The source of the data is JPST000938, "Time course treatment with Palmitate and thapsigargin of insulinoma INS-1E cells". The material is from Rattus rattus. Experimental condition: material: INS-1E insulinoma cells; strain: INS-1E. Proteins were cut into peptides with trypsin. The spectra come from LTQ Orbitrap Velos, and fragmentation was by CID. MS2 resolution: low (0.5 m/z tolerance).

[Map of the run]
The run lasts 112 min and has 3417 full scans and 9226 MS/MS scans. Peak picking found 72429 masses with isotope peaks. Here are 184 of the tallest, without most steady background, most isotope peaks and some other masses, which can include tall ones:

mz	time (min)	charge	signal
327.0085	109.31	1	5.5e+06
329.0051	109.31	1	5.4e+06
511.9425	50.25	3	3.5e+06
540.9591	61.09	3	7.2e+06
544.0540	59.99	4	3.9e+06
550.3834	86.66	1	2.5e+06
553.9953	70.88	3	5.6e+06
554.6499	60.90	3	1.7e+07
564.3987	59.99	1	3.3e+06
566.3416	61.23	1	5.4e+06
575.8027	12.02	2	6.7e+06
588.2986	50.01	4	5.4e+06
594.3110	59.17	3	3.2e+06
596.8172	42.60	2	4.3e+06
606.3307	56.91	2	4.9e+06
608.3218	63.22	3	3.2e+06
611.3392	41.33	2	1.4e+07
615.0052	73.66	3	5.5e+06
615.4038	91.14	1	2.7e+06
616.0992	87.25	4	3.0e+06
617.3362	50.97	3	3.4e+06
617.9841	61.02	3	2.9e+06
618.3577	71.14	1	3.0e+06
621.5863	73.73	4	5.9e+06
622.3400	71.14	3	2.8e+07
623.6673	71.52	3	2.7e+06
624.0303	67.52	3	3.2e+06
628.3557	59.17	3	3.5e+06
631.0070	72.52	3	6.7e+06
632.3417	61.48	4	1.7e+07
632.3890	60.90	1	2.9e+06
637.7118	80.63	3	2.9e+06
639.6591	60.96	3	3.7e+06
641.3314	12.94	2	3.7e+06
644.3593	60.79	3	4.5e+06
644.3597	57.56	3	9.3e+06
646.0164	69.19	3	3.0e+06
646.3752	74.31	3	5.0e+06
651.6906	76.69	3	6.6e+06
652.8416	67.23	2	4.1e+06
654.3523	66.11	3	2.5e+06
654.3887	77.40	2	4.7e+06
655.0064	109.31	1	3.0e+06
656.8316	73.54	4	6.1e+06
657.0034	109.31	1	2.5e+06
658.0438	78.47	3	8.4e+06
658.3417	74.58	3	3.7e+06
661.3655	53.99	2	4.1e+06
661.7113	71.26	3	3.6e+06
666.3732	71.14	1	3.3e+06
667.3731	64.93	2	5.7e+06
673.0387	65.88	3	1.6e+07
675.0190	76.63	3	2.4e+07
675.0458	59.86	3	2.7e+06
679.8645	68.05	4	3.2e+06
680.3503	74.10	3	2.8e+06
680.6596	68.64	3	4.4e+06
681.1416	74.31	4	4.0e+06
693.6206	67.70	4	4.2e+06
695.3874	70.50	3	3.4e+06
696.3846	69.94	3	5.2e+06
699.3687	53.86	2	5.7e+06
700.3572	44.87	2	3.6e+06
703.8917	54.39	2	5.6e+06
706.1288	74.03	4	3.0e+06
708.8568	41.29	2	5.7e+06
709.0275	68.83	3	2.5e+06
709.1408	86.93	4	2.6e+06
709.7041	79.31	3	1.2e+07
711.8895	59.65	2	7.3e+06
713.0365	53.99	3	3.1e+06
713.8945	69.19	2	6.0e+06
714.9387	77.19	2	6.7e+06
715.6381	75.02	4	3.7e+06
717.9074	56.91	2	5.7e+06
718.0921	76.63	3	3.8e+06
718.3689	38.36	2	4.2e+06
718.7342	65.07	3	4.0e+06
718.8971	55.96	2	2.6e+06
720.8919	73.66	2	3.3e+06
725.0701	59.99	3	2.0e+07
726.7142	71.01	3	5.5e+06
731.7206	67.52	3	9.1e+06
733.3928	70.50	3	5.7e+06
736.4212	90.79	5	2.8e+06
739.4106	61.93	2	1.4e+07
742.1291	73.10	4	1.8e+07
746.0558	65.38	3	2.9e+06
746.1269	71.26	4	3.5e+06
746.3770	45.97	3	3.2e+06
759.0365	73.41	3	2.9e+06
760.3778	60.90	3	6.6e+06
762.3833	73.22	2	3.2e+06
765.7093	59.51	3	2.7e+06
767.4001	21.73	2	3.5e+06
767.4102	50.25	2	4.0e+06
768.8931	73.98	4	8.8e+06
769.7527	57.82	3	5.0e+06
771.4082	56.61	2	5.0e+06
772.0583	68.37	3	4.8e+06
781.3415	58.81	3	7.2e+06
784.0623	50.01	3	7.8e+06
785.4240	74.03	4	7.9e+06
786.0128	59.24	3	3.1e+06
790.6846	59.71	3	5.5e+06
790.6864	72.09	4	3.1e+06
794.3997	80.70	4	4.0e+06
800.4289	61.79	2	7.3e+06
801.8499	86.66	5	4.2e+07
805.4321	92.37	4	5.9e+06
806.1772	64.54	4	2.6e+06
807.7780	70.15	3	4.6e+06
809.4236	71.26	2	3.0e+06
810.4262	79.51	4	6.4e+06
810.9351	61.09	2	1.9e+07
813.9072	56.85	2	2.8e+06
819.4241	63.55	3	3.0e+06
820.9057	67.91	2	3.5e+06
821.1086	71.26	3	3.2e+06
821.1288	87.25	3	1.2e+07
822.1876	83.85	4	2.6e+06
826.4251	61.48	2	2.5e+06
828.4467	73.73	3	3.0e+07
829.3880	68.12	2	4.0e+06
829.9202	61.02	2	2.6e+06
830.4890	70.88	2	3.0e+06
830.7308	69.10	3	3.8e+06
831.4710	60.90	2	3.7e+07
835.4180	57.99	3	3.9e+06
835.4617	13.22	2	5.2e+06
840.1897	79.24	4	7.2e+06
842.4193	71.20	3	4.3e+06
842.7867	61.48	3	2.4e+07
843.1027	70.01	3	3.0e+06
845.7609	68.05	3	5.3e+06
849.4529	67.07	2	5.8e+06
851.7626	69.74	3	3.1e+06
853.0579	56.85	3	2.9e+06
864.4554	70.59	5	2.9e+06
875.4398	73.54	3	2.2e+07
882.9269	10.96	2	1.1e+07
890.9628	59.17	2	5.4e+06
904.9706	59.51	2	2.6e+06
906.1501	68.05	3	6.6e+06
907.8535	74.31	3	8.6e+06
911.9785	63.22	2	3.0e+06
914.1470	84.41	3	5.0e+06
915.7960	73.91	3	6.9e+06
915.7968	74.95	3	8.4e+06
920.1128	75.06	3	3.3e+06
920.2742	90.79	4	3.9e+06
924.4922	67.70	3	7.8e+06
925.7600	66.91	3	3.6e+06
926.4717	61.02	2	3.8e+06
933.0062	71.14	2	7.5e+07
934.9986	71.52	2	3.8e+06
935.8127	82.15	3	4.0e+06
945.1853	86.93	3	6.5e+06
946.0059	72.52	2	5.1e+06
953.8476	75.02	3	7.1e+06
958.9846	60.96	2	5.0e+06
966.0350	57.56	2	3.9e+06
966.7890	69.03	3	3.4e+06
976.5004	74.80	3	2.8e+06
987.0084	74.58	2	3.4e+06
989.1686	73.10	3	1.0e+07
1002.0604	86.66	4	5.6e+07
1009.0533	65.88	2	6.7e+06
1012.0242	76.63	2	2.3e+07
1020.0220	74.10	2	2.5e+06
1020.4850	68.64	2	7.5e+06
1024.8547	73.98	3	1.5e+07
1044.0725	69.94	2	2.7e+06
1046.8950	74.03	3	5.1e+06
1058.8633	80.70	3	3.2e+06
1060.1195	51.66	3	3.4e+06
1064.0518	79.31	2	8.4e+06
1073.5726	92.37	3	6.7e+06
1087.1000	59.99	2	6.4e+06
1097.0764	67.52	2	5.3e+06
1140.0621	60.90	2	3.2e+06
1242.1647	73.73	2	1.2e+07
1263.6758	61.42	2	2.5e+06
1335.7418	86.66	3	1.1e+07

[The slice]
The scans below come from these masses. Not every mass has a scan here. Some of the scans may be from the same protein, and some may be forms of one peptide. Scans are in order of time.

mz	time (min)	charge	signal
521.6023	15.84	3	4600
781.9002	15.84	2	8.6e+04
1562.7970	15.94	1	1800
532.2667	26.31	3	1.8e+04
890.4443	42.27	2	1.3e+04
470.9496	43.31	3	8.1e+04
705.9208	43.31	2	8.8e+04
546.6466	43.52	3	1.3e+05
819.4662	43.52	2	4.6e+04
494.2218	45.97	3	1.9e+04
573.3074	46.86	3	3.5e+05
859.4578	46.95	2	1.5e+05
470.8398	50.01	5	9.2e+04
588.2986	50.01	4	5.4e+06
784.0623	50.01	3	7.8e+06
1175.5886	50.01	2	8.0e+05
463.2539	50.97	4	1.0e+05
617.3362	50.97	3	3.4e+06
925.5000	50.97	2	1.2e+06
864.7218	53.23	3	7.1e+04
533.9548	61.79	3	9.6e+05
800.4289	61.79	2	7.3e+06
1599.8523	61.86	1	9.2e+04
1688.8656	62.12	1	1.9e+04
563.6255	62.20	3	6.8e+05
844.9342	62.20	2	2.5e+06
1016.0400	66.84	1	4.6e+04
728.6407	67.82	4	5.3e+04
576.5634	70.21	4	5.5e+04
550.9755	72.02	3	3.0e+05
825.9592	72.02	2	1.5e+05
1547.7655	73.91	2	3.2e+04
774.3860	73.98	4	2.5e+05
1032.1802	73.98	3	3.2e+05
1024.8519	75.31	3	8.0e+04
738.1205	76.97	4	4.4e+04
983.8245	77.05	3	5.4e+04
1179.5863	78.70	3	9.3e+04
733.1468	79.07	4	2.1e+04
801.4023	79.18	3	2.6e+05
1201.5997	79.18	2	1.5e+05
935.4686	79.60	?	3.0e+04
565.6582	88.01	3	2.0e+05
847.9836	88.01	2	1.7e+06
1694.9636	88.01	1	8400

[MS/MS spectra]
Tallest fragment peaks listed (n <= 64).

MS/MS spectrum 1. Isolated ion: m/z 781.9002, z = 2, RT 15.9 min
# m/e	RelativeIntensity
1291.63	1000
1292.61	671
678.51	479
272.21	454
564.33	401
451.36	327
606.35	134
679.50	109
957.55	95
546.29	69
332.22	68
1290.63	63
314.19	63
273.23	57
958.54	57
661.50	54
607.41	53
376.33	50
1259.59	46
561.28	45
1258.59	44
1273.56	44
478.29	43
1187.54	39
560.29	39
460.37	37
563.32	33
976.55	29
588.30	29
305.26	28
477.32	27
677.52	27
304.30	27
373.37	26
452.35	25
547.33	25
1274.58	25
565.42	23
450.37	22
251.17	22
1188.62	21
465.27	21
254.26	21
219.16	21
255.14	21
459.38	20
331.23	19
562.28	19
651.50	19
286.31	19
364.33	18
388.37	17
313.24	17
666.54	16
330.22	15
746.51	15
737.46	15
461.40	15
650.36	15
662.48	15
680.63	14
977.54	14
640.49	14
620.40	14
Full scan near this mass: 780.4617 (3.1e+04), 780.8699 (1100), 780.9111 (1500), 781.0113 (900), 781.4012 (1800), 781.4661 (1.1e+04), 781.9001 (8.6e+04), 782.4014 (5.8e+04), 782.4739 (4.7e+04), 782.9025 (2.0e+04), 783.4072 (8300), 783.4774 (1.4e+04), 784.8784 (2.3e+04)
Proposed sequence: [iTRAQ8plex]-ATEPGSEVTDPR
Reliability: 0.90
Annotated peaks:
y2	272.21
y9	957.55
y11	1187.54
b1	376.33
b2	477.32
b3	606.35
b7	976.55
b10	1291.63
y2-H2O	254.26
b2-H2O	459.38
b3-H2O	588.30
b10-H2O	1273.56
b3 13C	607.41
b7 13C	977.54
y11 13C	1188.62
b10-H2O 13C	1274.58
b10 13C	1292.61

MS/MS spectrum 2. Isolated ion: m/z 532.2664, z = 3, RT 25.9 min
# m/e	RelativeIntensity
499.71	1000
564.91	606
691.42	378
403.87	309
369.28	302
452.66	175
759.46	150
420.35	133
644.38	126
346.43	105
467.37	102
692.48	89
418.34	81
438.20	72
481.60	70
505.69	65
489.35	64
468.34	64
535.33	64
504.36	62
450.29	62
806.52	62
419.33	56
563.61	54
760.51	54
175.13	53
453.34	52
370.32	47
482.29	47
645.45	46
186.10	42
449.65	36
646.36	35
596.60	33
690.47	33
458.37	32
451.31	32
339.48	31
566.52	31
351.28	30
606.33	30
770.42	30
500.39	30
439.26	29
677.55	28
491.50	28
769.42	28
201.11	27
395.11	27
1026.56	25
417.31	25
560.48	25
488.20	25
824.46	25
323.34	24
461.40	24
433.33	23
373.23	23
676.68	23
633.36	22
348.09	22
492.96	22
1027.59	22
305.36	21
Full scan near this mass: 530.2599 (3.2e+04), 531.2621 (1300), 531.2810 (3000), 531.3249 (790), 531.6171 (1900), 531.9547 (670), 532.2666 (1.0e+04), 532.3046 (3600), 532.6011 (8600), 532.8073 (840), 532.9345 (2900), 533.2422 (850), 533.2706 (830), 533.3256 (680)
Proposed sequence: [iTRAQ8plex]-LASDDRPS[Phospho]PPR
Reliability: 0.98
Annotated peaks:
y1	175.13
y3	369.28
y5	633.36
y7++	452.66
b1	418.34
b2	489.35
b4	691.42
b5++	403.87
y3-H2O	351.28
y4-H3PO4	438.20
y5-H3PO4	535.33
b8-H3PO4++	564.91
y6-H3PO4++ or b4++	346.43
parent-H3PO4+++	499.71
y3 13C	370.32
y4-H3PO4 13C	439.26
b4 13C	692.48

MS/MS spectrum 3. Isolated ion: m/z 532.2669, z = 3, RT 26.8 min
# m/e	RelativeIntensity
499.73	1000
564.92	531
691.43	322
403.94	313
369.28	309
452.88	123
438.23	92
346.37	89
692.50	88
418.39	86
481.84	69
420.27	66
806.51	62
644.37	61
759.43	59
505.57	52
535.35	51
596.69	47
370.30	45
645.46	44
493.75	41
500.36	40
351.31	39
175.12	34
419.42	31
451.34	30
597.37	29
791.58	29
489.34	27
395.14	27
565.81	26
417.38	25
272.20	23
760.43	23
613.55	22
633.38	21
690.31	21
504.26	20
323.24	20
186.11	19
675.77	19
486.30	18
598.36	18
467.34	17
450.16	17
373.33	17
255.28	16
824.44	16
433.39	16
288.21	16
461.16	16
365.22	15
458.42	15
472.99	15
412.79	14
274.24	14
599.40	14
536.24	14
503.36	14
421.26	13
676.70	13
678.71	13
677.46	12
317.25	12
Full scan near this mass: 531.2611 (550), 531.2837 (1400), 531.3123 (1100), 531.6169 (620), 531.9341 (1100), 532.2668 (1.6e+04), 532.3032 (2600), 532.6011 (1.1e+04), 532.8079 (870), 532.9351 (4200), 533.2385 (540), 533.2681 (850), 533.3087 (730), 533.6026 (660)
Same precursor as scan 2. Shared peaks include scan 2's b1, b2, b4, b5++, y1, y3, y5 and y7++.
Proposed sequence: [iTRAQ8plex]-LASDDRPS[Phospho]PPR
Reliability: 0.99
Annotated peaks:
y1	175.12
y2	272.20
y3	369.28
y5	633.38
y7++	452.88
b1	418.39
b2	489.34
b4	691.43
b5++	403.94
b6++	481.84
y3-H2O	351.31
y4-H3PO4	438.23
y5-H3PO4	535.35
b8-H3PO4++	564.92
b9-H3PO4++	613.55
y6-H3PO4++ or b4++	346.37
parent-H3PO4+++	499.73
y3 13C	370.30
b1 13C	419.42
b4 13C	692.50

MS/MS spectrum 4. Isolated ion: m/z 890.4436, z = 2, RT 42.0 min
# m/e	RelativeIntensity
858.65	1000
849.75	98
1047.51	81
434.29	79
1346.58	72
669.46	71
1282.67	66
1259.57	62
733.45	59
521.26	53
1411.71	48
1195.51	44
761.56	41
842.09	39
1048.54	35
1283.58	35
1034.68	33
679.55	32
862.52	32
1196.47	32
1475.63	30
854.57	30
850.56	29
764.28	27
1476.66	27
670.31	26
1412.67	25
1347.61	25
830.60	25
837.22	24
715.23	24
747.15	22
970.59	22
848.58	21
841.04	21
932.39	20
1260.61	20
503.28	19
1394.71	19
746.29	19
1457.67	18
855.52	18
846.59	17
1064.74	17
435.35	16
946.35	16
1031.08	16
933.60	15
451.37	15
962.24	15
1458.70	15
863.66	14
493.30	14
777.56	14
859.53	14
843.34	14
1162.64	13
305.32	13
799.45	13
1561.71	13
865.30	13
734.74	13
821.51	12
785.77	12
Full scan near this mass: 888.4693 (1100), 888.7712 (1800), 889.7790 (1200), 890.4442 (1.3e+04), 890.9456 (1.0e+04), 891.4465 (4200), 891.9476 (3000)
Proposed sequence: [iTRAQ8plex]-ESPQGEDM[Oxidation]LNAIR
Reliability: 0.99
Annotated peaks:
y6	733.45
y7	848.58
y9	1034.68
y11	1259.57
y12	1346.58
b1	434.29
b2	521.26
b7	1047.51
y7-H2O	830.60
b11-NH3	1475.63
b1 13C	435.35
b7 13C	1048.54
y11 13C	1260.61
y12 13C	1347.61
b11-NH3 13C	1476.66

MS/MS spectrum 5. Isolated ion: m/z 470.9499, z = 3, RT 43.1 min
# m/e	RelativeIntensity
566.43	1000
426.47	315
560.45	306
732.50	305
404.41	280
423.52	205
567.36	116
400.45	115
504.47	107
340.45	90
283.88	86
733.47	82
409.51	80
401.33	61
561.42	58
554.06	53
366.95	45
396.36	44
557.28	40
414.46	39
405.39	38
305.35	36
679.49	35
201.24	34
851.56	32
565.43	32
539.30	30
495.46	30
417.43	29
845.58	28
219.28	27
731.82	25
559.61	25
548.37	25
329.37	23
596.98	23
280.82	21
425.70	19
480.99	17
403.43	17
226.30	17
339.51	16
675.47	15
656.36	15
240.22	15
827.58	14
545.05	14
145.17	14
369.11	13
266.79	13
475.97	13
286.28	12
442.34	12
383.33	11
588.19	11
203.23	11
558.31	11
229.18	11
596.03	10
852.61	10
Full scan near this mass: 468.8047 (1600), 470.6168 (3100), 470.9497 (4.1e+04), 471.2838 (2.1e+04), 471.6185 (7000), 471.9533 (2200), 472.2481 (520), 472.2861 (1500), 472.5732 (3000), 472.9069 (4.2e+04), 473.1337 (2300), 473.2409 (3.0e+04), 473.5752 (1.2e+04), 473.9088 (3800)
Proposed sequence: [iTRAQ8plex]-VGVN[Deamidated]GLDK[iTRAQ8plex]
Reliability: 0.95
Annotated peaks:
y2	566.43
y2++	283.88
y3	679.49
y3++	340.45
y5	851.56
y5++	426.47
y7++	504.47
b1	404.41
b3	560.45
b4	675.47
b5	732.50
b5++	366.95
b6	845.58
b6++	423.52
y2-H2O	548.37
y5-H2O++	417.43
y7-H2O++	495.46
b4-H2O++	329.37
b6-H2O++	414.46
b1 13C	405.39
b3 13C	561.42
y2 13C	567.36
b5 13C	733.47
y5 13C	852.61

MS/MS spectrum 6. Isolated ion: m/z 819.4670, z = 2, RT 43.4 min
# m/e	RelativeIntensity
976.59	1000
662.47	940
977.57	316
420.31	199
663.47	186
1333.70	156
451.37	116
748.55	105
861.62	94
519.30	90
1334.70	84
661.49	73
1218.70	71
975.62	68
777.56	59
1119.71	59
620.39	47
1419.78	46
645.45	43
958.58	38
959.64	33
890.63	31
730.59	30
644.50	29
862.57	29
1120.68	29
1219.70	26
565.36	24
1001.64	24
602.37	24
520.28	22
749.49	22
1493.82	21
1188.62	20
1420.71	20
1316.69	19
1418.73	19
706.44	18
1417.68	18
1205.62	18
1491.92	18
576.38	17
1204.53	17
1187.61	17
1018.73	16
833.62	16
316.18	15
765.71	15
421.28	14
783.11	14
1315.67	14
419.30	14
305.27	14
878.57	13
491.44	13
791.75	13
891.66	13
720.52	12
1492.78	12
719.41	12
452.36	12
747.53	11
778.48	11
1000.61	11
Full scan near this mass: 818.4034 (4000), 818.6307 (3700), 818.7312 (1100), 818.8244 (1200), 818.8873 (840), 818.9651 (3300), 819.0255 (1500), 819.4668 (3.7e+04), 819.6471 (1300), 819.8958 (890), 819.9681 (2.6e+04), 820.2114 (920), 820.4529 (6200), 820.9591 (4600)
Proposed sequence: [iTRAQ8plex]-DVTQLDPNK[iTRAQ8plex]
Reliability: 0.99
Annotated peaks:
y1	451.37
y2	565.36
y3	662.47
y4	777.56
y5	890.63
y7	1119.71
y8	1218.70
b1	420.31
b2	519.30
b3	620.39
b4	748.55
b5	861.62
b6	976.59
y3-H2O	644.50
y3-NH3	645.45
y6-NH3	1001.64
b3-H2O	602.37
b4-H2O	730.59
b6-H2O	958.58
b1 13C	421.28
y1 13C	452.36
b2 13C	520.28
y3 13C	663.47
b4 13C	749.49
y4 13C	778.48
b5 13C	862.57
y5 13C	891.66
b6 13C	977.57
y7 13C	1120.68
y8 13C	1219.70

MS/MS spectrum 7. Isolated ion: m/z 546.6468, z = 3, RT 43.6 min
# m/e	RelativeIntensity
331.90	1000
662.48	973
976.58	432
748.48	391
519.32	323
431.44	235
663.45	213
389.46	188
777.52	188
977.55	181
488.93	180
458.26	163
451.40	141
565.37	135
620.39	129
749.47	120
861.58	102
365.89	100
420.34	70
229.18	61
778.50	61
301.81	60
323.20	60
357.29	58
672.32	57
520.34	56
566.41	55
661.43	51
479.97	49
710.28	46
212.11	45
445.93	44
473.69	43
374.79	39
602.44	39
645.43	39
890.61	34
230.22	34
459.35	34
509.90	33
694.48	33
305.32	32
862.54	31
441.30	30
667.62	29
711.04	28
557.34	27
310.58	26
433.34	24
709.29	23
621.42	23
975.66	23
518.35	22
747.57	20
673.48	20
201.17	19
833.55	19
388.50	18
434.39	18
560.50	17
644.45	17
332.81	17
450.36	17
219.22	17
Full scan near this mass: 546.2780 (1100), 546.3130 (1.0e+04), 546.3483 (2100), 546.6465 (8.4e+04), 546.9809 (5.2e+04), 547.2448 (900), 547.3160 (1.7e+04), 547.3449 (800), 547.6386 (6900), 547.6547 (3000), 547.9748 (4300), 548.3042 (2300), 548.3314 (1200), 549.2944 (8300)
The same neutral mass as scan 6, in a different charge state and at about the same time. Shared peaks include that scan's b4, b5, b6, y1, y2, y3, y4 and y5.
Proposed sequence: [iTRAQ8plex]-DVTQLDPNK[iTRAQ8plex]
Reliability: 0.99
Annotated peaks:
y1	451.40
y2	565.37
y3	662.48
y3++	331.90
y4	777.52
y4++	389.46
y5	890.61
y5++	445.93
y6++	509.90
b1	420.34
b2	519.32
b3	620.39
b4	748.48
b4++	374.79
b5	861.58
b5++	431.44
b6	976.58
b6++	488.93
y1-H2O	433.34
y3-NH3	645.43
b3-H2O	602.44
b4-H2O++	365.89
b2 13C	520.34
y2 13C	566.41
b3 13C	621.42
y3 13C	663.45
b4 13C	749.47
y4 13C	778.50
b5 13C	862.54
b6 13C	977.55

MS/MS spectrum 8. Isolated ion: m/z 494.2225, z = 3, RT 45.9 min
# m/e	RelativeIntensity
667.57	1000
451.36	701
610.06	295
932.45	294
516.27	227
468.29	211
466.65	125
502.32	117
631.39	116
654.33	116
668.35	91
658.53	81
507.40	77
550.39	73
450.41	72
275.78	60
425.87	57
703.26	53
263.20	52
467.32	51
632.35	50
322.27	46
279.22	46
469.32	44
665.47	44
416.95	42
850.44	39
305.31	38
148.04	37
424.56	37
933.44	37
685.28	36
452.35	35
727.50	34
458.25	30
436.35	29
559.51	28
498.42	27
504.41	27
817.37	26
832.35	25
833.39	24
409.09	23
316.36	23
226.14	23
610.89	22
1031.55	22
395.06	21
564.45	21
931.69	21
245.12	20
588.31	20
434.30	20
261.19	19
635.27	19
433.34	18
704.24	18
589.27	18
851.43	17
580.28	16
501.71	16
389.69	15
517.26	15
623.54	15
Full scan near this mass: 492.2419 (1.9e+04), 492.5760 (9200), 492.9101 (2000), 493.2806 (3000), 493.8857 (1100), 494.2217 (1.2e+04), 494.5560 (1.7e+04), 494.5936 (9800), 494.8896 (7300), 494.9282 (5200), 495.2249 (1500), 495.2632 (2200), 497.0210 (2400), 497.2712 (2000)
Proposed sequence: [iTRAQ8plex]-YYFSHDTDE
Reliability: 0.99
Annotated peaks:
y1	148.04
y2	263.20
y6	703.26
y7	850.44
y7++	425.87
y8++	507.40
b1	468.29
b2	631.39
b6++	559.51
b7++	610.06
b8++	667.57
y2-H2O	245.12
b8-H2O++	658.53
b1 13C	469.32
b2 13C	632.35
y6 13C	704.24
y7 13C	851.43

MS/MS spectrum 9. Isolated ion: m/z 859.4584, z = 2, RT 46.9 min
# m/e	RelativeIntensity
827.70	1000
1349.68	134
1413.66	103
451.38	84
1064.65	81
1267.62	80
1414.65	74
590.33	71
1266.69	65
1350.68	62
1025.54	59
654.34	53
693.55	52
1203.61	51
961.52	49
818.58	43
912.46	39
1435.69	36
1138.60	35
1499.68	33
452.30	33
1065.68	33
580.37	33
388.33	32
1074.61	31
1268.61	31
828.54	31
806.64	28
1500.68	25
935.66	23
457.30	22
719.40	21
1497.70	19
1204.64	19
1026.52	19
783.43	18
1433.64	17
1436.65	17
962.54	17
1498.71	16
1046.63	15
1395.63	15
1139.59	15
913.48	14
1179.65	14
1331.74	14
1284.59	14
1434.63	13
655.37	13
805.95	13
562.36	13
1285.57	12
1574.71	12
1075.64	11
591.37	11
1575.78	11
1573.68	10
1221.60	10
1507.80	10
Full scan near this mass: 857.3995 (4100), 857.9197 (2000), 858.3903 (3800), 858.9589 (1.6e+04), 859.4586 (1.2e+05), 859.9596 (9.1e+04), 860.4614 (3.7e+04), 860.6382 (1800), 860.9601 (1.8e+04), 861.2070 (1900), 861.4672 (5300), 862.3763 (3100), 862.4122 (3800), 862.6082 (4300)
Proposed sequence: [iTRAQ8plex]-M[Oxidation]SDEEILEK[iTRAQ8plex]
Reliability: 0.99
Annotated peaks:
y1	451.38
y2	580.37
y3	693.55
y4	806.64
y5	935.66
y6	1064.65
y7++	590.33
y8	1266.69
b1	452.30
b3	654.34
b4	783.43
b5	912.46
b6	1025.54
b7	1138.60
b8	1267.62
b3 13C	655.37
b5 13C	913.48
b6 13C	1026.52
y6 13C	1065.68
b7 13C	1139.59
b8 13C	1268.61

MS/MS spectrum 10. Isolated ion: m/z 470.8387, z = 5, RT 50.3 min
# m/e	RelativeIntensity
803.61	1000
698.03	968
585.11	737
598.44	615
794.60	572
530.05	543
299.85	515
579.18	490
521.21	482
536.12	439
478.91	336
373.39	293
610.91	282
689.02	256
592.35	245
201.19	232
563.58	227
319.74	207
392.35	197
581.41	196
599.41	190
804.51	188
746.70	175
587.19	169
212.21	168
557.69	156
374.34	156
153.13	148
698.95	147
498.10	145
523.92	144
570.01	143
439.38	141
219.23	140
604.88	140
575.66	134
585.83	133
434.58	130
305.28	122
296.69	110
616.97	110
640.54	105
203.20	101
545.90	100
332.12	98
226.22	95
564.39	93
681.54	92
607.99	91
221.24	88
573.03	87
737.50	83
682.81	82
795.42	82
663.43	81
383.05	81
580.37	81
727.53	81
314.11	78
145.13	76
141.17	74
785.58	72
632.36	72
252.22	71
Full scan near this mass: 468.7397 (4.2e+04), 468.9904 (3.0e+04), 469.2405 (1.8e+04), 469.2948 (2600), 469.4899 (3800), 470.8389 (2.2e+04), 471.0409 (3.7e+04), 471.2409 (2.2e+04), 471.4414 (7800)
Proposed sequence: [iTRAQ8plex]-SEAATDREDDPNFFK[iTRAQ8plex]
Reliability: 0.99
Annotated peaks:
y2	598.44
y2++	299.85
y5++	478.91
y10+++	530.05
b1	392.35
b2	521.21
b3	592.35
b4	663.43
b9++	640.54
b10++	698.03
b11++	746.70
b12++	803.61
y3-H2O or y9-H2O++	727.53
y2 13C	599.41

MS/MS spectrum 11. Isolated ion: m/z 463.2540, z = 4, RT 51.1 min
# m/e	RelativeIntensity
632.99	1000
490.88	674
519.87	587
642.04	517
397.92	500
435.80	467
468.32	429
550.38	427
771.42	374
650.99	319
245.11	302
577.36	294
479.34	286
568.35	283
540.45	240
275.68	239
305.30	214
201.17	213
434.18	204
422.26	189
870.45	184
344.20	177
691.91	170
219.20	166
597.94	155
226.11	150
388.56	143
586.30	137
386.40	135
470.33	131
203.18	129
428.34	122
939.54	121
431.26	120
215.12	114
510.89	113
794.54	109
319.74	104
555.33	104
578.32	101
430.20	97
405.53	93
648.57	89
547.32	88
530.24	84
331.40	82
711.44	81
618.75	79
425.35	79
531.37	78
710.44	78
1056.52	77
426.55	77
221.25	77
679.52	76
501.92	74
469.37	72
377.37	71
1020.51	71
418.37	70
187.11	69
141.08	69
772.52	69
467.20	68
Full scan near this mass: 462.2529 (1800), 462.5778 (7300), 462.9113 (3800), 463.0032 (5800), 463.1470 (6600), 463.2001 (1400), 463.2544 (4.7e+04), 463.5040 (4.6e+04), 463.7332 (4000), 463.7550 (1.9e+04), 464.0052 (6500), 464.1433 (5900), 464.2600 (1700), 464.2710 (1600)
Proposed sequence: [iTRAQ8plex]-YSTDVSVDEVK[iTRAQ8plex]
Reliability: 0.99
Annotated peaks:
y2	550.38
y2++	275.68
y3	679.52
y4	794.54
y4++	397.92
y6++	490.88
y7++	540.45
y8++	597.94
y9++	648.57
y10++	691.91
b1	468.32
b2	555.33
b4	771.42
b5	870.45
b5++	435.80
b6++	479.34
b7	1056.52
b8++	586.30
b9++	650.99
b6-H2O	939.54
b6-H2O++	470.33
b7-H2O++	519.87
b8-H2O++	577.36
b9-H2O++	642.04
b1 13C	469.37
b4 13C	772.52

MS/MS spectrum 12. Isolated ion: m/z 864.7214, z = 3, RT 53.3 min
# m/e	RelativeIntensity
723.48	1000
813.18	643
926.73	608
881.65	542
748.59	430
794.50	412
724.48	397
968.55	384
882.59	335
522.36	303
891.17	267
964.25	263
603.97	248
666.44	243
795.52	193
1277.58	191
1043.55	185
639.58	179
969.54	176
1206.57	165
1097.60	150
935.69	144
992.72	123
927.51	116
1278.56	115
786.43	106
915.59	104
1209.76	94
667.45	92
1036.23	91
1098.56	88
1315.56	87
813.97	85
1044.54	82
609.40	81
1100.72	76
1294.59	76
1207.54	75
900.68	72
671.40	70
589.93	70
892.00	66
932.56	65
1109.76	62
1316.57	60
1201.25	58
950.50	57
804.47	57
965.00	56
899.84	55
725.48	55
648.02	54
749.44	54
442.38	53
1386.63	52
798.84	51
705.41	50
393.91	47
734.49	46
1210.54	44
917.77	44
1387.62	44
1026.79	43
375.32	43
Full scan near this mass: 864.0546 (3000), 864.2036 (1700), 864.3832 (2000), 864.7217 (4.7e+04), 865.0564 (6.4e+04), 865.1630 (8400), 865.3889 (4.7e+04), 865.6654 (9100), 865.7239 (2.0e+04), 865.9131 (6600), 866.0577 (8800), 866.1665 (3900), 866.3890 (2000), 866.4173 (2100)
Proposed sequence: not identified

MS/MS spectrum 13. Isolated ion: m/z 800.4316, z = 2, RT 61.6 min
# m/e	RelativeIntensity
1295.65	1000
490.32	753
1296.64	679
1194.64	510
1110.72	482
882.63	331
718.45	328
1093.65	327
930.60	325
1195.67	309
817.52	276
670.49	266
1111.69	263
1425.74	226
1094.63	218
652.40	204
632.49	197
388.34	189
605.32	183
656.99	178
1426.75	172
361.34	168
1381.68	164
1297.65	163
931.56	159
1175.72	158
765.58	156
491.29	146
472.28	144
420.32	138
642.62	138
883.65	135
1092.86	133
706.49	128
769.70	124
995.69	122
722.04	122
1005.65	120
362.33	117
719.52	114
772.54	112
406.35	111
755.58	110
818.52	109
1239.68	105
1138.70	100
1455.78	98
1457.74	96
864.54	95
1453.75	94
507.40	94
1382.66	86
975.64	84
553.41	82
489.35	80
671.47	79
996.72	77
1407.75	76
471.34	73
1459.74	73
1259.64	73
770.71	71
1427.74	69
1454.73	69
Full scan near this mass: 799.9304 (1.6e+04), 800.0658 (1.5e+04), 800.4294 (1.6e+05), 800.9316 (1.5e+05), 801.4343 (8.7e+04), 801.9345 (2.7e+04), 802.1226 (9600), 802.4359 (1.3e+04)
Proposed sequence: [iTRAQ8plex]-TTYLVLDEADR
Reliability: 0.99
Annotated peaks:
y3	361.34
y4	490.32
y5	605.32
y6	718.45
y7	817.52
y8	930.60
y9	1093.65
y10	1194.64
b1	406.35
b2	507.40
b3	670.49
b5	882.63
b6	995.69
b7	1110.72
b8	1239.68
b10	1425.74
y4-H2O	472.28
b2-H2O	489.35
b3-H2O	652.40
b4-H2O	765.58
b5-H2O	864.54
b10-H2O	1407.75
a4	755.58
y4 13C	491.29
b3 13C	671.47
y6 13C	719.52
y7 13C	818.52
b5 13C	883.65
y8 13C	931.56
b6 13C	996.72
y9 13C	1094.63
b7 13C	1111.69
y10 13C	1195.67
b10 13C	1426.75

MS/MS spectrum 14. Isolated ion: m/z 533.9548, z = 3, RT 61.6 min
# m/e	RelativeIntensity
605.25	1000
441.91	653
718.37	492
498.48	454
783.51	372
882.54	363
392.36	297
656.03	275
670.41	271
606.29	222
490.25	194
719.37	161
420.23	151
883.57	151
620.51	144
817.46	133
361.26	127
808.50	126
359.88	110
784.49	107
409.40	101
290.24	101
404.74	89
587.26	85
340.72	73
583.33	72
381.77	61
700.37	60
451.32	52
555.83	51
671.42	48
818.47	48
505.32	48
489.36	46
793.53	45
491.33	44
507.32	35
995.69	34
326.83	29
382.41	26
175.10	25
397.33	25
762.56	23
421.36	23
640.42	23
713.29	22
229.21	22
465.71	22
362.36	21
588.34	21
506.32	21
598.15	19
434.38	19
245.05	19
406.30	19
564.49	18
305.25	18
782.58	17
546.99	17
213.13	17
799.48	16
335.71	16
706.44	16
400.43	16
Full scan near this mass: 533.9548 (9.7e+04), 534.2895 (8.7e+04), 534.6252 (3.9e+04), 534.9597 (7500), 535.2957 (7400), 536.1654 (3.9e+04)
The same neutral mass as scan 13, at another charge and at about the same time. Shared peaks include that scan's b3, b5, b6, y3, y4, y5, y6 and y7.
Proposed sequence: [iTRAQ8plex]-TTYLVLDEADR
Reliability: 0.99
Annotated peaks:
y1	175.10
y2	290.24
y3	361.26
y4	490.25
y5	605.25
y6	718.37
y6++	359.88
y7	817.46
y7++	409.40
y8++	465.71
b1	406.30
b2	507.32
b3	670.41
b4	783.51
b4++	392.36
b5	882.54
b5++	441.91
b6	995.69
b6++	498.48
b7++	555.83
b8++	620.51
b9++	656.03
y5-H2O	587.26
y6-H2O	700.37
y3 13C	362.36
y4 13C	491.33
y5-H2O 13C	588.34
y5 13C	606.29
b3 13C	671.42
y6 13C	719.37
b4 13C	784.49
y7 13C	818.47
b5 13C	883.57

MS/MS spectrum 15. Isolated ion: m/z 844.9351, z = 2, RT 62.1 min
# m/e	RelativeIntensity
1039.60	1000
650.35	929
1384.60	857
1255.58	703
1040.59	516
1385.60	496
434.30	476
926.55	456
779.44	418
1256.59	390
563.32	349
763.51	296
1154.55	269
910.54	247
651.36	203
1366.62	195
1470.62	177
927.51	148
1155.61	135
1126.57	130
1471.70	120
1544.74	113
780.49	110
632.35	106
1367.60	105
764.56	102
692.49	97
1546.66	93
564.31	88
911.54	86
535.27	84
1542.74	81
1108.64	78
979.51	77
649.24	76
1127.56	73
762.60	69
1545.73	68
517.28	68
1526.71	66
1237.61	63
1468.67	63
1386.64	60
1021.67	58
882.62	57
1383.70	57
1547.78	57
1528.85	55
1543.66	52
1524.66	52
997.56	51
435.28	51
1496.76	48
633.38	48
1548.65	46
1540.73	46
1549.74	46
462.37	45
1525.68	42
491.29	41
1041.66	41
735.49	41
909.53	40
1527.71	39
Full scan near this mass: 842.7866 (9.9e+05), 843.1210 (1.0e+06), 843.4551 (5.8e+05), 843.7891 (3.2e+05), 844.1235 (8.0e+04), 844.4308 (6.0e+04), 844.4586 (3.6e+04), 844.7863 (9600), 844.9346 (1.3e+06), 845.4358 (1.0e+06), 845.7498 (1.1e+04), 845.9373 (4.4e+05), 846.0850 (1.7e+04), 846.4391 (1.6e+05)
Proposed sequence: [iTRAQ8plex]-ETDLFSETSSIR
Reliability: 0.99
Annotated peaks:
y4	462.37
y5	563.32
y6	692.49
y7	779.44
y8	926.55
y9	1039.60
y10	1154.55
y11	1255.58
b1	434.30
b2	535.27
b3	650.35
b4	763.51
b5	910.54
b6	997.56
b7	1126.57
y8-NH3	909.53
y9-H2O	1021.67
y11-H2O	1237.61
b2-H2O	517.28
b3-H2O	632.35
b6-H2O	979.51
b7-H2O	1108.64
b10-H2O	1383.70
b11-H2O	1496.76
a4	735.49
a5	882.62
b1 13C	435.28
y5 13C	564.31
b3 13C	651.36
b4 13C	764.56
y7 13C	780.49
b5 13C	911.54
y8 13C	927.51
y9 13C	1040.59
b7 13C	1127.56
y10 13C	1155.61
y11 13C	1256.59

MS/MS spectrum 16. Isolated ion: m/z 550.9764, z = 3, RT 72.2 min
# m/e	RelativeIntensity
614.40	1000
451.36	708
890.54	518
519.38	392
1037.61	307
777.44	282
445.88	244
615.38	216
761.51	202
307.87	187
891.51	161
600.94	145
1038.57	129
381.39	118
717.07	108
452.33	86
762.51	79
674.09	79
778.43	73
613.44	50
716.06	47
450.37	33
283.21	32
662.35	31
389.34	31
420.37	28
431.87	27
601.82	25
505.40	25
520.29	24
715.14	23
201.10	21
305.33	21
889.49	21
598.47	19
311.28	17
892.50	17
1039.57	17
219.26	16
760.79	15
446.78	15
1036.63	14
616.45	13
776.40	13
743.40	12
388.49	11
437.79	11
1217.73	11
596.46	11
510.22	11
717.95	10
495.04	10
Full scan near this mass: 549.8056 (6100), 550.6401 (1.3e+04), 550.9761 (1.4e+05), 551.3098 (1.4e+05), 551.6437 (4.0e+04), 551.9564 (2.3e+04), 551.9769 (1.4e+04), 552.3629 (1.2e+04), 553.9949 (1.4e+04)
Proposed sequence: [iTRAQ8plex]-DLEDLFYK[iTRAQ8plex]
Reliability: 0.99
Annotated peaks:
y1	451.36
y2	614.40
y2++	307.87
y3	761.51
y3++	381.39
b1	420.37
b3	662.35
b4	777.44
b4++	389.34
b5	890.54
b5++	445.88
b6	1037.61
b6++	519.38
b7++	600.94
a2	505.40
y1 13C	452.33
y2 13C	615.38
y3 13C	762.51
b4 13C	778.43
b5 13C	891.51
b6 13C	1038.57

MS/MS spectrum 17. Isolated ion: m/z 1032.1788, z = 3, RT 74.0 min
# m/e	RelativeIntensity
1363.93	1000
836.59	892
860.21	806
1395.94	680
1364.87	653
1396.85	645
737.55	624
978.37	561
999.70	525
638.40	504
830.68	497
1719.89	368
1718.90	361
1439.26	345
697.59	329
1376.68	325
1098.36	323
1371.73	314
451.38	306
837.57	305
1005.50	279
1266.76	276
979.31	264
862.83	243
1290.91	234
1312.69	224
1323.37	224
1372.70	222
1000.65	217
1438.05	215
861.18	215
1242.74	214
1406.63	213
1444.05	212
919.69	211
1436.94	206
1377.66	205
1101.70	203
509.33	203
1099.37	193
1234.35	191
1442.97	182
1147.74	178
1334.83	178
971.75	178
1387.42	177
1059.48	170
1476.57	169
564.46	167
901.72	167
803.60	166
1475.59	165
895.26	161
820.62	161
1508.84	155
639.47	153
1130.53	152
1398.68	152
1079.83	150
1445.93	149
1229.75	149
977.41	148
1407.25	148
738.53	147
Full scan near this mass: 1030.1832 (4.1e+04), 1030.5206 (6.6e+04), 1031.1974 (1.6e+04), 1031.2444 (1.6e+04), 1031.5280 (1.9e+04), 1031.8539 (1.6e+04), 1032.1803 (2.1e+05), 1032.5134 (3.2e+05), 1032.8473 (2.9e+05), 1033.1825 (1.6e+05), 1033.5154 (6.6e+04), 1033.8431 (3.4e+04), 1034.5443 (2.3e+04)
Proposed sequence: [iTRAQ8plex]-GFEVVYM[Oxidation]TEPIDEYC[Carbamidomethyl]VQQLK[iTRAQ8plex], carrying a sodium ion in place of a proton (+21.982 Da) at an undetermined site
Reliability: 0.90
Annotated peaks:
y1	451.38
y2	564.46
y4	820.62
y5	919.69
y7	1242.74
y8	1371.73
y9	1508.84
y11	1718.90
y11++	860.21
y15++	1130.53
b2	509.33
b3	638.40
b5	836.59
b9	1376.68
y5-H2O	901.72
b10++ or b4	737.55
b6 or b14-H2O++	999.70
b3 13C	639.47
b5 13C	837.57
y8 13C	1372.70
b9 13C	1377.66
y11 13C	1719.89

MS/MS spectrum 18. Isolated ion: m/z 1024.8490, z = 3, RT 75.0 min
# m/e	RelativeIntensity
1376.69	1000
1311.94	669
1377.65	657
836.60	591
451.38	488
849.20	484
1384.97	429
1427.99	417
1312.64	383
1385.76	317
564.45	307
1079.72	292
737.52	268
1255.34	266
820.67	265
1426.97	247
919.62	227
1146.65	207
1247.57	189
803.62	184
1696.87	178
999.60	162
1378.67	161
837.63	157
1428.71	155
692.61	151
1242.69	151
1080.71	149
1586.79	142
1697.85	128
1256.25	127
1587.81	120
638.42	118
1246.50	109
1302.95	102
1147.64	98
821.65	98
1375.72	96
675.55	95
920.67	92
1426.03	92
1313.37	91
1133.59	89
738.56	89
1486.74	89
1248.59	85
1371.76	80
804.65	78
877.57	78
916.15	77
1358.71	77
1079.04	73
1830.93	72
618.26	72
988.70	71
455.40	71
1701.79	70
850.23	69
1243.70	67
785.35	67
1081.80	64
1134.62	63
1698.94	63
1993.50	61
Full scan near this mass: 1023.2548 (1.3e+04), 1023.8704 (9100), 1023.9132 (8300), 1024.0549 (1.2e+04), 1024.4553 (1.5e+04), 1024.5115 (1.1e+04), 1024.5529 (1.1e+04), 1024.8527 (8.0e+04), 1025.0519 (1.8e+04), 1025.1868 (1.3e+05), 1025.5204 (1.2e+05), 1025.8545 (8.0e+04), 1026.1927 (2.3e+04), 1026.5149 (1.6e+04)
Compared with scan 17, this peptide measures about 21.99 Da lighter. Shared peaks include scan 17's b5, b9, y1, y2, y4, y5, y7 and y8. Shifted by that mass, divided by the ion's charge: that scan's y9 to 1486.74, y11 to 1696.87, y11++ to 849.20.
Proposed sequence: [iTRAQ8plex]-GFEVVYM[Oxidation]TEPIDEYC[Carbamidomethyl]VQQLK[iTRAQ8plex]
Reliability: 0.99
Annotated peaks:
y1	451.38
y2	564.45
y3	692.61
y4	820.67
y5	919.62
y6	1079.72
y7	1242.69
y8	1371.76
y9	1486.74
y11	1696.87
y11++	849.20
b3	638.42
b4	737.52
b5	836.60
b6	999.60
b7	1146.65
b8	1247.57
b9	1376.69
b11	1586.79
b12	1701.79
b13	1830.93
b13++	916.15
b18++	1255.34
b19++	1311.94
y3-NH3	675.55
y4-NH3	803.62
b9-H2O	1358.71
b14-H2O++	988.70
b19-H2O++	1302.95
b4 13C	738.56
y4-NH3 13C	804.65
y4 13C	821.65
b5 13C	837.63
y5 13C	920.67
y6 13C	1080.71
b7 13C	1147.64
y7 13C	1243.70
b8 13C	1248.59
b9 13C	1377.65
b11 13C	1587.81
y11 13C	1697.85

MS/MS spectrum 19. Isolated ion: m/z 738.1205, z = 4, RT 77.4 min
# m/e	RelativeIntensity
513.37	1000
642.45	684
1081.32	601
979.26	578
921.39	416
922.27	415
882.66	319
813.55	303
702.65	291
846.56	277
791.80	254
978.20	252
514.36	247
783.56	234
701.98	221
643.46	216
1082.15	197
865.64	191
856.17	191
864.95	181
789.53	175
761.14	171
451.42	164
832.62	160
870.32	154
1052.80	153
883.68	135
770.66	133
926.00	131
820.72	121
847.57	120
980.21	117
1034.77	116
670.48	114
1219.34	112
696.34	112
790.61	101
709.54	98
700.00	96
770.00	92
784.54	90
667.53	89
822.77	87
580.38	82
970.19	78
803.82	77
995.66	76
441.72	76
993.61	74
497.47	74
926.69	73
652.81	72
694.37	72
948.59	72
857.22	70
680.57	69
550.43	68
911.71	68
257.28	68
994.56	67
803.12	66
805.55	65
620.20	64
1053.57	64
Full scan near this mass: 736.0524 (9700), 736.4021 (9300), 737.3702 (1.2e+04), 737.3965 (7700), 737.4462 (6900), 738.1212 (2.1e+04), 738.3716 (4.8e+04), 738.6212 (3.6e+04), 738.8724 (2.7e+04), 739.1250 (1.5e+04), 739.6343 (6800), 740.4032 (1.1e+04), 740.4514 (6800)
Against scan 13, the neutral mass is about 1349.60 Da heavier. Recurring here: scan 13's b3, b5 and b6.
Proposed sequence: [iTRAQ8plex]-TTYLVLDEADRM[Oxidation]LDM[Oxidation]GFEPQIR
Reliability: 0.99
Annotated peaks:
y4	513.37
y4++	257.28
y5	642.45
y6	789.53
y7	846.56
y8	993.61
y8++	497.47
y13++	820.72
y16++	978.20
y17++	1034.77
y19+++	761.14
b3	670.48
b4	783.56
b5	882.66
b6	995.66
b11++	791.80
b12++	864.95
b13++	921.39
b14++	979.26
b15++	1052.80
b16++	1081.32
b18++	1219.34
y15-H2O++	911.71
b14-H2O++	970.19
y14++ or b12-H2O++	856.17
y4 13C	514.36
y5 13C	643.46
b4 13C	784.54
y6 13C	790.61
y7 13C	847.57
b5 13C	883.68

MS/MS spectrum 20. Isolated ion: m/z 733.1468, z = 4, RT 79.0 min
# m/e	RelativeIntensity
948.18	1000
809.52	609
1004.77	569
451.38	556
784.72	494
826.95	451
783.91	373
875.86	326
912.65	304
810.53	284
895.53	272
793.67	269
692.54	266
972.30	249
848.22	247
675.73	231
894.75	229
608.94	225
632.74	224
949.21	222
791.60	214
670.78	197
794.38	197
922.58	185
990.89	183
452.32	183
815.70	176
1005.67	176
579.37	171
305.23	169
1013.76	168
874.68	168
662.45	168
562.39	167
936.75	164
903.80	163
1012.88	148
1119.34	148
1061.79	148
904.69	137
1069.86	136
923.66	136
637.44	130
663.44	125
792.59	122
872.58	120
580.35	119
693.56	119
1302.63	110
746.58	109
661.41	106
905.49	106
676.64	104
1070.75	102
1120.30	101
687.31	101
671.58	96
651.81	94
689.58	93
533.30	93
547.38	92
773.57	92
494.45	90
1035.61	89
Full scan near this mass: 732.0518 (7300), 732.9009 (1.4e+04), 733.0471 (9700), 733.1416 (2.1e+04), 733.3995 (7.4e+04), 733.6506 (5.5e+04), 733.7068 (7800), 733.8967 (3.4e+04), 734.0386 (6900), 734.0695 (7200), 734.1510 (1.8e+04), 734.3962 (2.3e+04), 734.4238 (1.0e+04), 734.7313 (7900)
Proposed sequence: [iTRAQ8plex]-IDQLEGDHQLIQEALIFD[Dehydrated]NK[iTRAQ8plex]
Reliability: 0.80
Annotated peaks:
y1	451.38
y3	662.45
y4	809.52
y5	922.58
y6	1035.61
b2	533.30
b3	661.41
b11++	783.91
b12++	848.22
b13++	912.65
b14++	948.18
b15++	1004.77
y2-H2O	547.38
y1 13C	452.32
y4 13C	810.53
y5 13C	923.66

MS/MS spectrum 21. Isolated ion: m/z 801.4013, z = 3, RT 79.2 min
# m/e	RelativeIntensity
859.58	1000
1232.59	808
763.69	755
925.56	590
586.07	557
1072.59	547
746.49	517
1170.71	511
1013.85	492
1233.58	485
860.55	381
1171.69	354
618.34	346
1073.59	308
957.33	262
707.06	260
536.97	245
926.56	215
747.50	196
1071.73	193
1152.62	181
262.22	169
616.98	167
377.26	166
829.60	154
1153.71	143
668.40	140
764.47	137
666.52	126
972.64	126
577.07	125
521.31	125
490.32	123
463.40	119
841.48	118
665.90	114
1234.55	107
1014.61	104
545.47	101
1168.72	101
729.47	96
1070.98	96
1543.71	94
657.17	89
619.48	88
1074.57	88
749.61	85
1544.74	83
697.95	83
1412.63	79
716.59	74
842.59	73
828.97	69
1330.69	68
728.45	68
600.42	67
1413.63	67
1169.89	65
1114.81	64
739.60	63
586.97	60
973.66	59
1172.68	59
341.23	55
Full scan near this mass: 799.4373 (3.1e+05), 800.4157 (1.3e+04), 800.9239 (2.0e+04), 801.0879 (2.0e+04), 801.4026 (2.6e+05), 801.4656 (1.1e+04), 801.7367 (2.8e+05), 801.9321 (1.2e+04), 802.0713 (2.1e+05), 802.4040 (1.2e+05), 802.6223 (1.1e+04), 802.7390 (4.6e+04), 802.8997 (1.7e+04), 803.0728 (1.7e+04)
Proposed sequence: [iTRAQ8plex]-SEFQEFC[Carbamidomethyl]PTILQQLDSR
Reliability: 0.99
Annotated peaks:
y2	262.22
y3	377.26
y4	490.32
y5	618.34
y6	746.49
y7	859.58
y8	972.64
y10	1170.71
y10++	586.07
y11	1330.69
y12++	739.60
b2	521.31
b3	668.40
b5	925.56
b5++	463.40
b6	1072.59
b7	1232.59
b7++	616.98
b10	1543.71
b11++	828.97
b13++	957.33
b14++	1013.85
b15++	1070.98
b16++	1114.81
y5-H2O	600.42
y6-H2O	728.45
y6-NH3	729.47
y7-H2O	841.48
y10-H2O++	577.07
b9-H2O	1412.63
b9-H2O++	707.06
b10-H2O++	763.69
y5 13C	619.48
y6 13C	747.50
y7 13C	860.55
b5 13C	926.56
y8 13C	973.66
y10 13C	1171.69
b7 13C	1233.58
b9-H2O 13C	1413.63
b10 13C	1544.74

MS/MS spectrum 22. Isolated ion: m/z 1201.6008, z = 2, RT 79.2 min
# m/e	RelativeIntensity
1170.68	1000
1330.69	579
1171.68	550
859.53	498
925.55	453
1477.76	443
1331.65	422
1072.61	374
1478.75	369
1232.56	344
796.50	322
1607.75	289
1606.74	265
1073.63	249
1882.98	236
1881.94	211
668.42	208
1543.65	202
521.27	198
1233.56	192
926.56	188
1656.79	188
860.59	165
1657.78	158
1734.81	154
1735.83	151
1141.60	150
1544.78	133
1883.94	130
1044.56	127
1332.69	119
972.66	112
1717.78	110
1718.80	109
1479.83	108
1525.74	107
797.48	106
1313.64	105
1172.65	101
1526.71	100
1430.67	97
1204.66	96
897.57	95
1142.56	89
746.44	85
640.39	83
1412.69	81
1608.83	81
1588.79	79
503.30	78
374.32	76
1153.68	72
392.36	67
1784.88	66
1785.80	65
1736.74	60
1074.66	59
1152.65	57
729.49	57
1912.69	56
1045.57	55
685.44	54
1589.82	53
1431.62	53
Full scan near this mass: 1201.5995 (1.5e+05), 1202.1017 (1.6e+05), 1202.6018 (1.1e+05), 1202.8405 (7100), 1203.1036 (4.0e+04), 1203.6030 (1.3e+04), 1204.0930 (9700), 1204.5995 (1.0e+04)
The same neutral mass as scan 21, at another charge and at about the same time. The peaks in common include scan 21's b6, b7, b10, y6, y7, y8, y10 and y11.
Proposed sequence: [iTRAQ8plex]-SEFQEFC[Carbamidomethyl]PTILQQLDSR
Reliability: 0.99
Annotated peaks:
y6	746.44
y7	859.53
y8	972.66
y9	1073.63
y10	1170.68
y11	1330.69
y12	1477.76
y13	1606.74
y14	1734.81
y15	1881.94
b1	392.36
b2	521.27
b3	668.42
b4	796.50
b5	925.55
b6	1072.61
b7	1232.56
b9	1430.67
b10	1543.65
b11	1656.79
b12	1784.88
y6-NH3	729.49
y10-H2O	1152.65
y10-NH3	1153.68
y11-NH3	1313.64
y13-H2O	1588.79
y14-NH3	1717.78
b2-H2O	503.30
b9-H2O	1412.69
b10-H2O	1525.74
a3	640.39
a5	897.57
a6	1044.56
a7	1204.66
b4 13C	797.48
y7 13C	860.59
b5 13C	926.56
y9 13C	1074.66
y10 13C	1171.68
b7 13C	1233.56
y11 13C	1331.65
b9 13C	1431.62
y12 13C	1478.75
b10 13C	1544.78
y13 13C	1607.75
b11 13C	1657.78
y14-NH3 13C	1718.80
y14 13C	1735.83
b12 13C	1785.80
y15 13C	1882.98

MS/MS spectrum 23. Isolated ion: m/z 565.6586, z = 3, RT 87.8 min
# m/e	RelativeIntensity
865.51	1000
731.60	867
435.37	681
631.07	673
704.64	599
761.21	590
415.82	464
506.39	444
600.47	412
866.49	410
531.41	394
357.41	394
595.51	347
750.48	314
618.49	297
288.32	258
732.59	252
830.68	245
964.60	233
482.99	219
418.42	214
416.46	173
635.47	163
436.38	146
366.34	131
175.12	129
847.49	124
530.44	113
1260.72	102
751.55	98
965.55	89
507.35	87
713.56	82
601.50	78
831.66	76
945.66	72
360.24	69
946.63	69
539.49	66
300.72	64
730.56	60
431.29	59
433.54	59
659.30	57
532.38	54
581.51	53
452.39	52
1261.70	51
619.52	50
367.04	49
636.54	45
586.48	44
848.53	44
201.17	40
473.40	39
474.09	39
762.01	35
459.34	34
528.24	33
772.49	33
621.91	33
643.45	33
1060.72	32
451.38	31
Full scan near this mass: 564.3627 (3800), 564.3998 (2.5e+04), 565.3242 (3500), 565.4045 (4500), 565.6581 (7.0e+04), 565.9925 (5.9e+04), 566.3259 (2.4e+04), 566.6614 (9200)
Proposed sequence: [iTRAQ8plex]-LLSLVDDEAFIR
Reliability: 0.99
Annotated peaks:
y1	175.12
y2	288.32
y3	435.37
y4	506.39
y5	635.47
y6	750.48
y7	865.51
y7++	433.54
y8	964.60
y8++	482.99
y9++	539.49
b1	418.42
b3	618.49
b4	731.60
b4++	366.34
b5	830.68
b6	945.66
b6++	473.40
b7	1060.72
b8++	595.51
b9++	631.07
b10++	704.64
b11++	761.21
y7-H2O	847.49
y9-H2O++	530.44
b3-H2O	600.47
b4-H2O	713.56
b8-H2O++	586.48
b9-H2O++	621.91
b9 or y11-NH3	1260.72
y3 13C	436.38
y4 13C	507.35
b3-H2O 13C	601.50
b3 13C	619.52
y5 13C	636.54
b4 13C	732.59
y6 13C	751.55
b5 13C	831.66
y7-H2O 13C	848.53
y7 13C	866.49
y8 13C	965.55

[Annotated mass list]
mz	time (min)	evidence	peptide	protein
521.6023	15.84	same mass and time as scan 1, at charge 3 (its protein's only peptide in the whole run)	[iTRAQ8plex]-ATEPGSEVTDPR	Polr1g (rests on one peptide)
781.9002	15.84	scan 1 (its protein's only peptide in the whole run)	[iTRAQ8plex]-ATEPGSEVTDPR	Polr1g (rests on one peptide)
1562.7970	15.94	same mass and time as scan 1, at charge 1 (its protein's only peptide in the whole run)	[iTRAQ8plex]-ATEPGSEVTDPR	Polr1g (rests on one peptide)
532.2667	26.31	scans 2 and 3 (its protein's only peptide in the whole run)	[iTRAQ8plex]-LASDDRPS[Phospho]PPR	Rbm10 (rests on one peptide)
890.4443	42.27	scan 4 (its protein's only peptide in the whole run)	[iTRAQ8plex]-ESPQGEDM[Oxidation]LNAIR	Mtss1 (rests on one peptide)
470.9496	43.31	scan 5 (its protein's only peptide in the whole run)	[iTRAQ8plex]-VGVN[Deamidated]GLDK[iTRAQ8plex]	Ostf1 (rests on one peptide)
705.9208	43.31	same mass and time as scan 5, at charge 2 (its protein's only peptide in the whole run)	[iTRAQ8plex]-VGVN[Deamidated]GLDK[iTRAQ8plex]	Ostf1 (rests on one peptide)
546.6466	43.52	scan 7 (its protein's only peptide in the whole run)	[iTRAQ8plex]-DVTQLDPNK[iTRAQ8plex]	Faf1 (rests on one peptide)
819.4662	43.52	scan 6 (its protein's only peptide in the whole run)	[iTRAQ8plex]-DVTQLDPNK[iTRAQ8plex]	Faf1 (rests on one peptide)
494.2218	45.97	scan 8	[iTRAQ8plex]-YYFSHDTDE	Uba6
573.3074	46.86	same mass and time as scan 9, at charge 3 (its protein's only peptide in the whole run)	[iTRAQ8plex]-M[Oxidation]SDEEILEK[iTRAQ8plex]	Pak1 (rests on one peptide)
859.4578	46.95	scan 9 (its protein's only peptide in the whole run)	[iTRAQ8plex]-M[Oxidation]SDEEILEK[iTRAQ8plex]	Pak1 (rests on one peptide)
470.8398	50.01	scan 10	[iTRAQ8plex]-SEAATDREDDPNFFK[iTRAQ8plex]	Glud1
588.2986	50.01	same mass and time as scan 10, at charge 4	[iTRAQ8plex]-SEAATDREDDPNFFK[iTRAQ8plex]	Glud1
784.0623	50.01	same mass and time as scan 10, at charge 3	[iTRAQ8plex]-SEAATDREDDPNFFK[iTRAQ8plex]	Glud1
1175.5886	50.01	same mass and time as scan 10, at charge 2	[iTRAQ8plex]-SEAATDREDDPNFFK[iTRAQ8plex]	Glud1
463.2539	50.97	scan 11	[iTRAQ8plex]-YSTDVSVDEVK[iTRAQ8plex]	Glud1
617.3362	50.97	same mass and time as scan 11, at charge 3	[iTRAQ8plex]-YSTDVSVDEVK[iTRAQ8plex]	Glud1
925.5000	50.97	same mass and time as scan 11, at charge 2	[iTRAQ8plex]-YSTDVSVDEVK[iTRAQ8plex]	Glud1
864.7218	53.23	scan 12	unlabelled	-
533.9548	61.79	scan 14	[iTRAQ8plex]-TTYLVLDEADR	Ddx5
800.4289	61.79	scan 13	[iTRAQ8plex]-TTYLVLDEADR	Ddx5
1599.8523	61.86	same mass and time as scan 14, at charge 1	[iTRAQ8plex]-TTYLVLDEADR	Ddx5
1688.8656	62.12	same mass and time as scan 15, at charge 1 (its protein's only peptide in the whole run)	[iTRAQ8plex]-ETDLFSETSSIR	Elp1 (rests on one peptide)
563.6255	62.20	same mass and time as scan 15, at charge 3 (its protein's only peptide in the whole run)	[iTRAQ8plex]-ETDLFSETSSIR	Elp1 (rests on one peptide)
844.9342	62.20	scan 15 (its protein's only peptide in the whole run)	[iTRAQ8plex]-ETDLFSETSSIR	Elp1 (rests on one peptide)
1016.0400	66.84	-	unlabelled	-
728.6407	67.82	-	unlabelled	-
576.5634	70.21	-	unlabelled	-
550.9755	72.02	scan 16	[iTRAQ8plex]-DLEDLFYK[iTRAQ8plex]	Srsf9
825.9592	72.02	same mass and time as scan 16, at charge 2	[iTRAQ8plex]-DLEDLFYK[iTRAQ8plex]	Srsf9
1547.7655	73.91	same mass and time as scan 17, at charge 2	[iTRAQ8plex]-GFEVVYM[Oxidation]TEPIDEYC[Carbamidomethyl]VQQLK[iTRAQ8plex], carrying a sodium ion in place of a proton (+21.982 Da) at an undetermined site	Hsp90ab1
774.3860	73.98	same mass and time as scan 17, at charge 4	[iTRAQ8plex]-GFEVVYM[Oxidation]TEPIDEYC[Carbamidomethyl]VQQLK[iTRAQ8plex] + a sodium ion in place of a proton (+21.982 Da) (site open)	Hsp90ab1
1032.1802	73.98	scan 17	[iTRAQ8plex]-GFEVVYM[Oxidation]TEPIDEYC[Carbamidomethyl]VQQLK[iTRAQ8plex] with a sodium ion in place of a proton (+21.982 Da) (unlocalised)	Hsp90ab1
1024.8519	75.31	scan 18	[iTRAQ8plex]-GFEVVYM[Oxidation]TEPIDEYC[Carbamidomethyl]VQQLK[iTRAQ8plex]	Hsp90ab1
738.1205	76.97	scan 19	[iTRAQ8plex]-TTYLVLDEADRM[Oxidation]LDM[Oxidation]GFEPQIR	Ddx5
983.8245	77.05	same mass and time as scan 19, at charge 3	[iTRAQ8plex]-TTYLVLDEADRM[Oxidation]LDM[Oxidation]GFEPQIR	Ddx5
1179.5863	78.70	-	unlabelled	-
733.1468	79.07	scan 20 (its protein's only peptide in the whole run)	[iTRAQ8plex]-IDQLEGDHQLIQEALIFD[Dehydrated]NK[iTRAQ8plex] (uncertain)	Actn1, if the peptide is right (rests on one peptide)
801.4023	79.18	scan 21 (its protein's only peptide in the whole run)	[iTRAQ8plex]-SEFQEFC[Carbamidomethyl]PTILQQLDSR	Slc39a14 (rests on one peptide)
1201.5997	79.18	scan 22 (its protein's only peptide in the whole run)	[iTRAQ8plex]-SEFQEFC[Carbamidomethyl]PTILQQLDSR	Slc39a14 (rests on one peptide)
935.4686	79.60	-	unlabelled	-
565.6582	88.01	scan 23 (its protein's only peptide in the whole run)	[iTRAQ8plex]-LLSLVDDEAFIR	Pygb (rests on one peptide)
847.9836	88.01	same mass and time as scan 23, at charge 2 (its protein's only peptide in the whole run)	[iTRAQ8plex]-LLSLVDDEAFIR	Pygb (rests on one peptide)
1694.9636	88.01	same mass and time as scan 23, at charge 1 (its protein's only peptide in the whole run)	[iTRAQ8plex]-LLSLVDDEAFIR	Pygb (rests on one peptide)

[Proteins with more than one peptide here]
- Scans 10 and 11: 2 peptides of Glutamate dehydrogenase 1, mitochondrial (Glud1, P10860, Rattus norvegicus). These scans cover residues 54-68 and 152-162 of its 558 residues.
- Scans 13, 14 and 19: 2 peptides of Probable ATP-dependent RNA helicase DDX5 (Ddx5, A0A8I6G4Y3, Rattus norvegicus). These scans cover residues 244-265 of its 617 residues.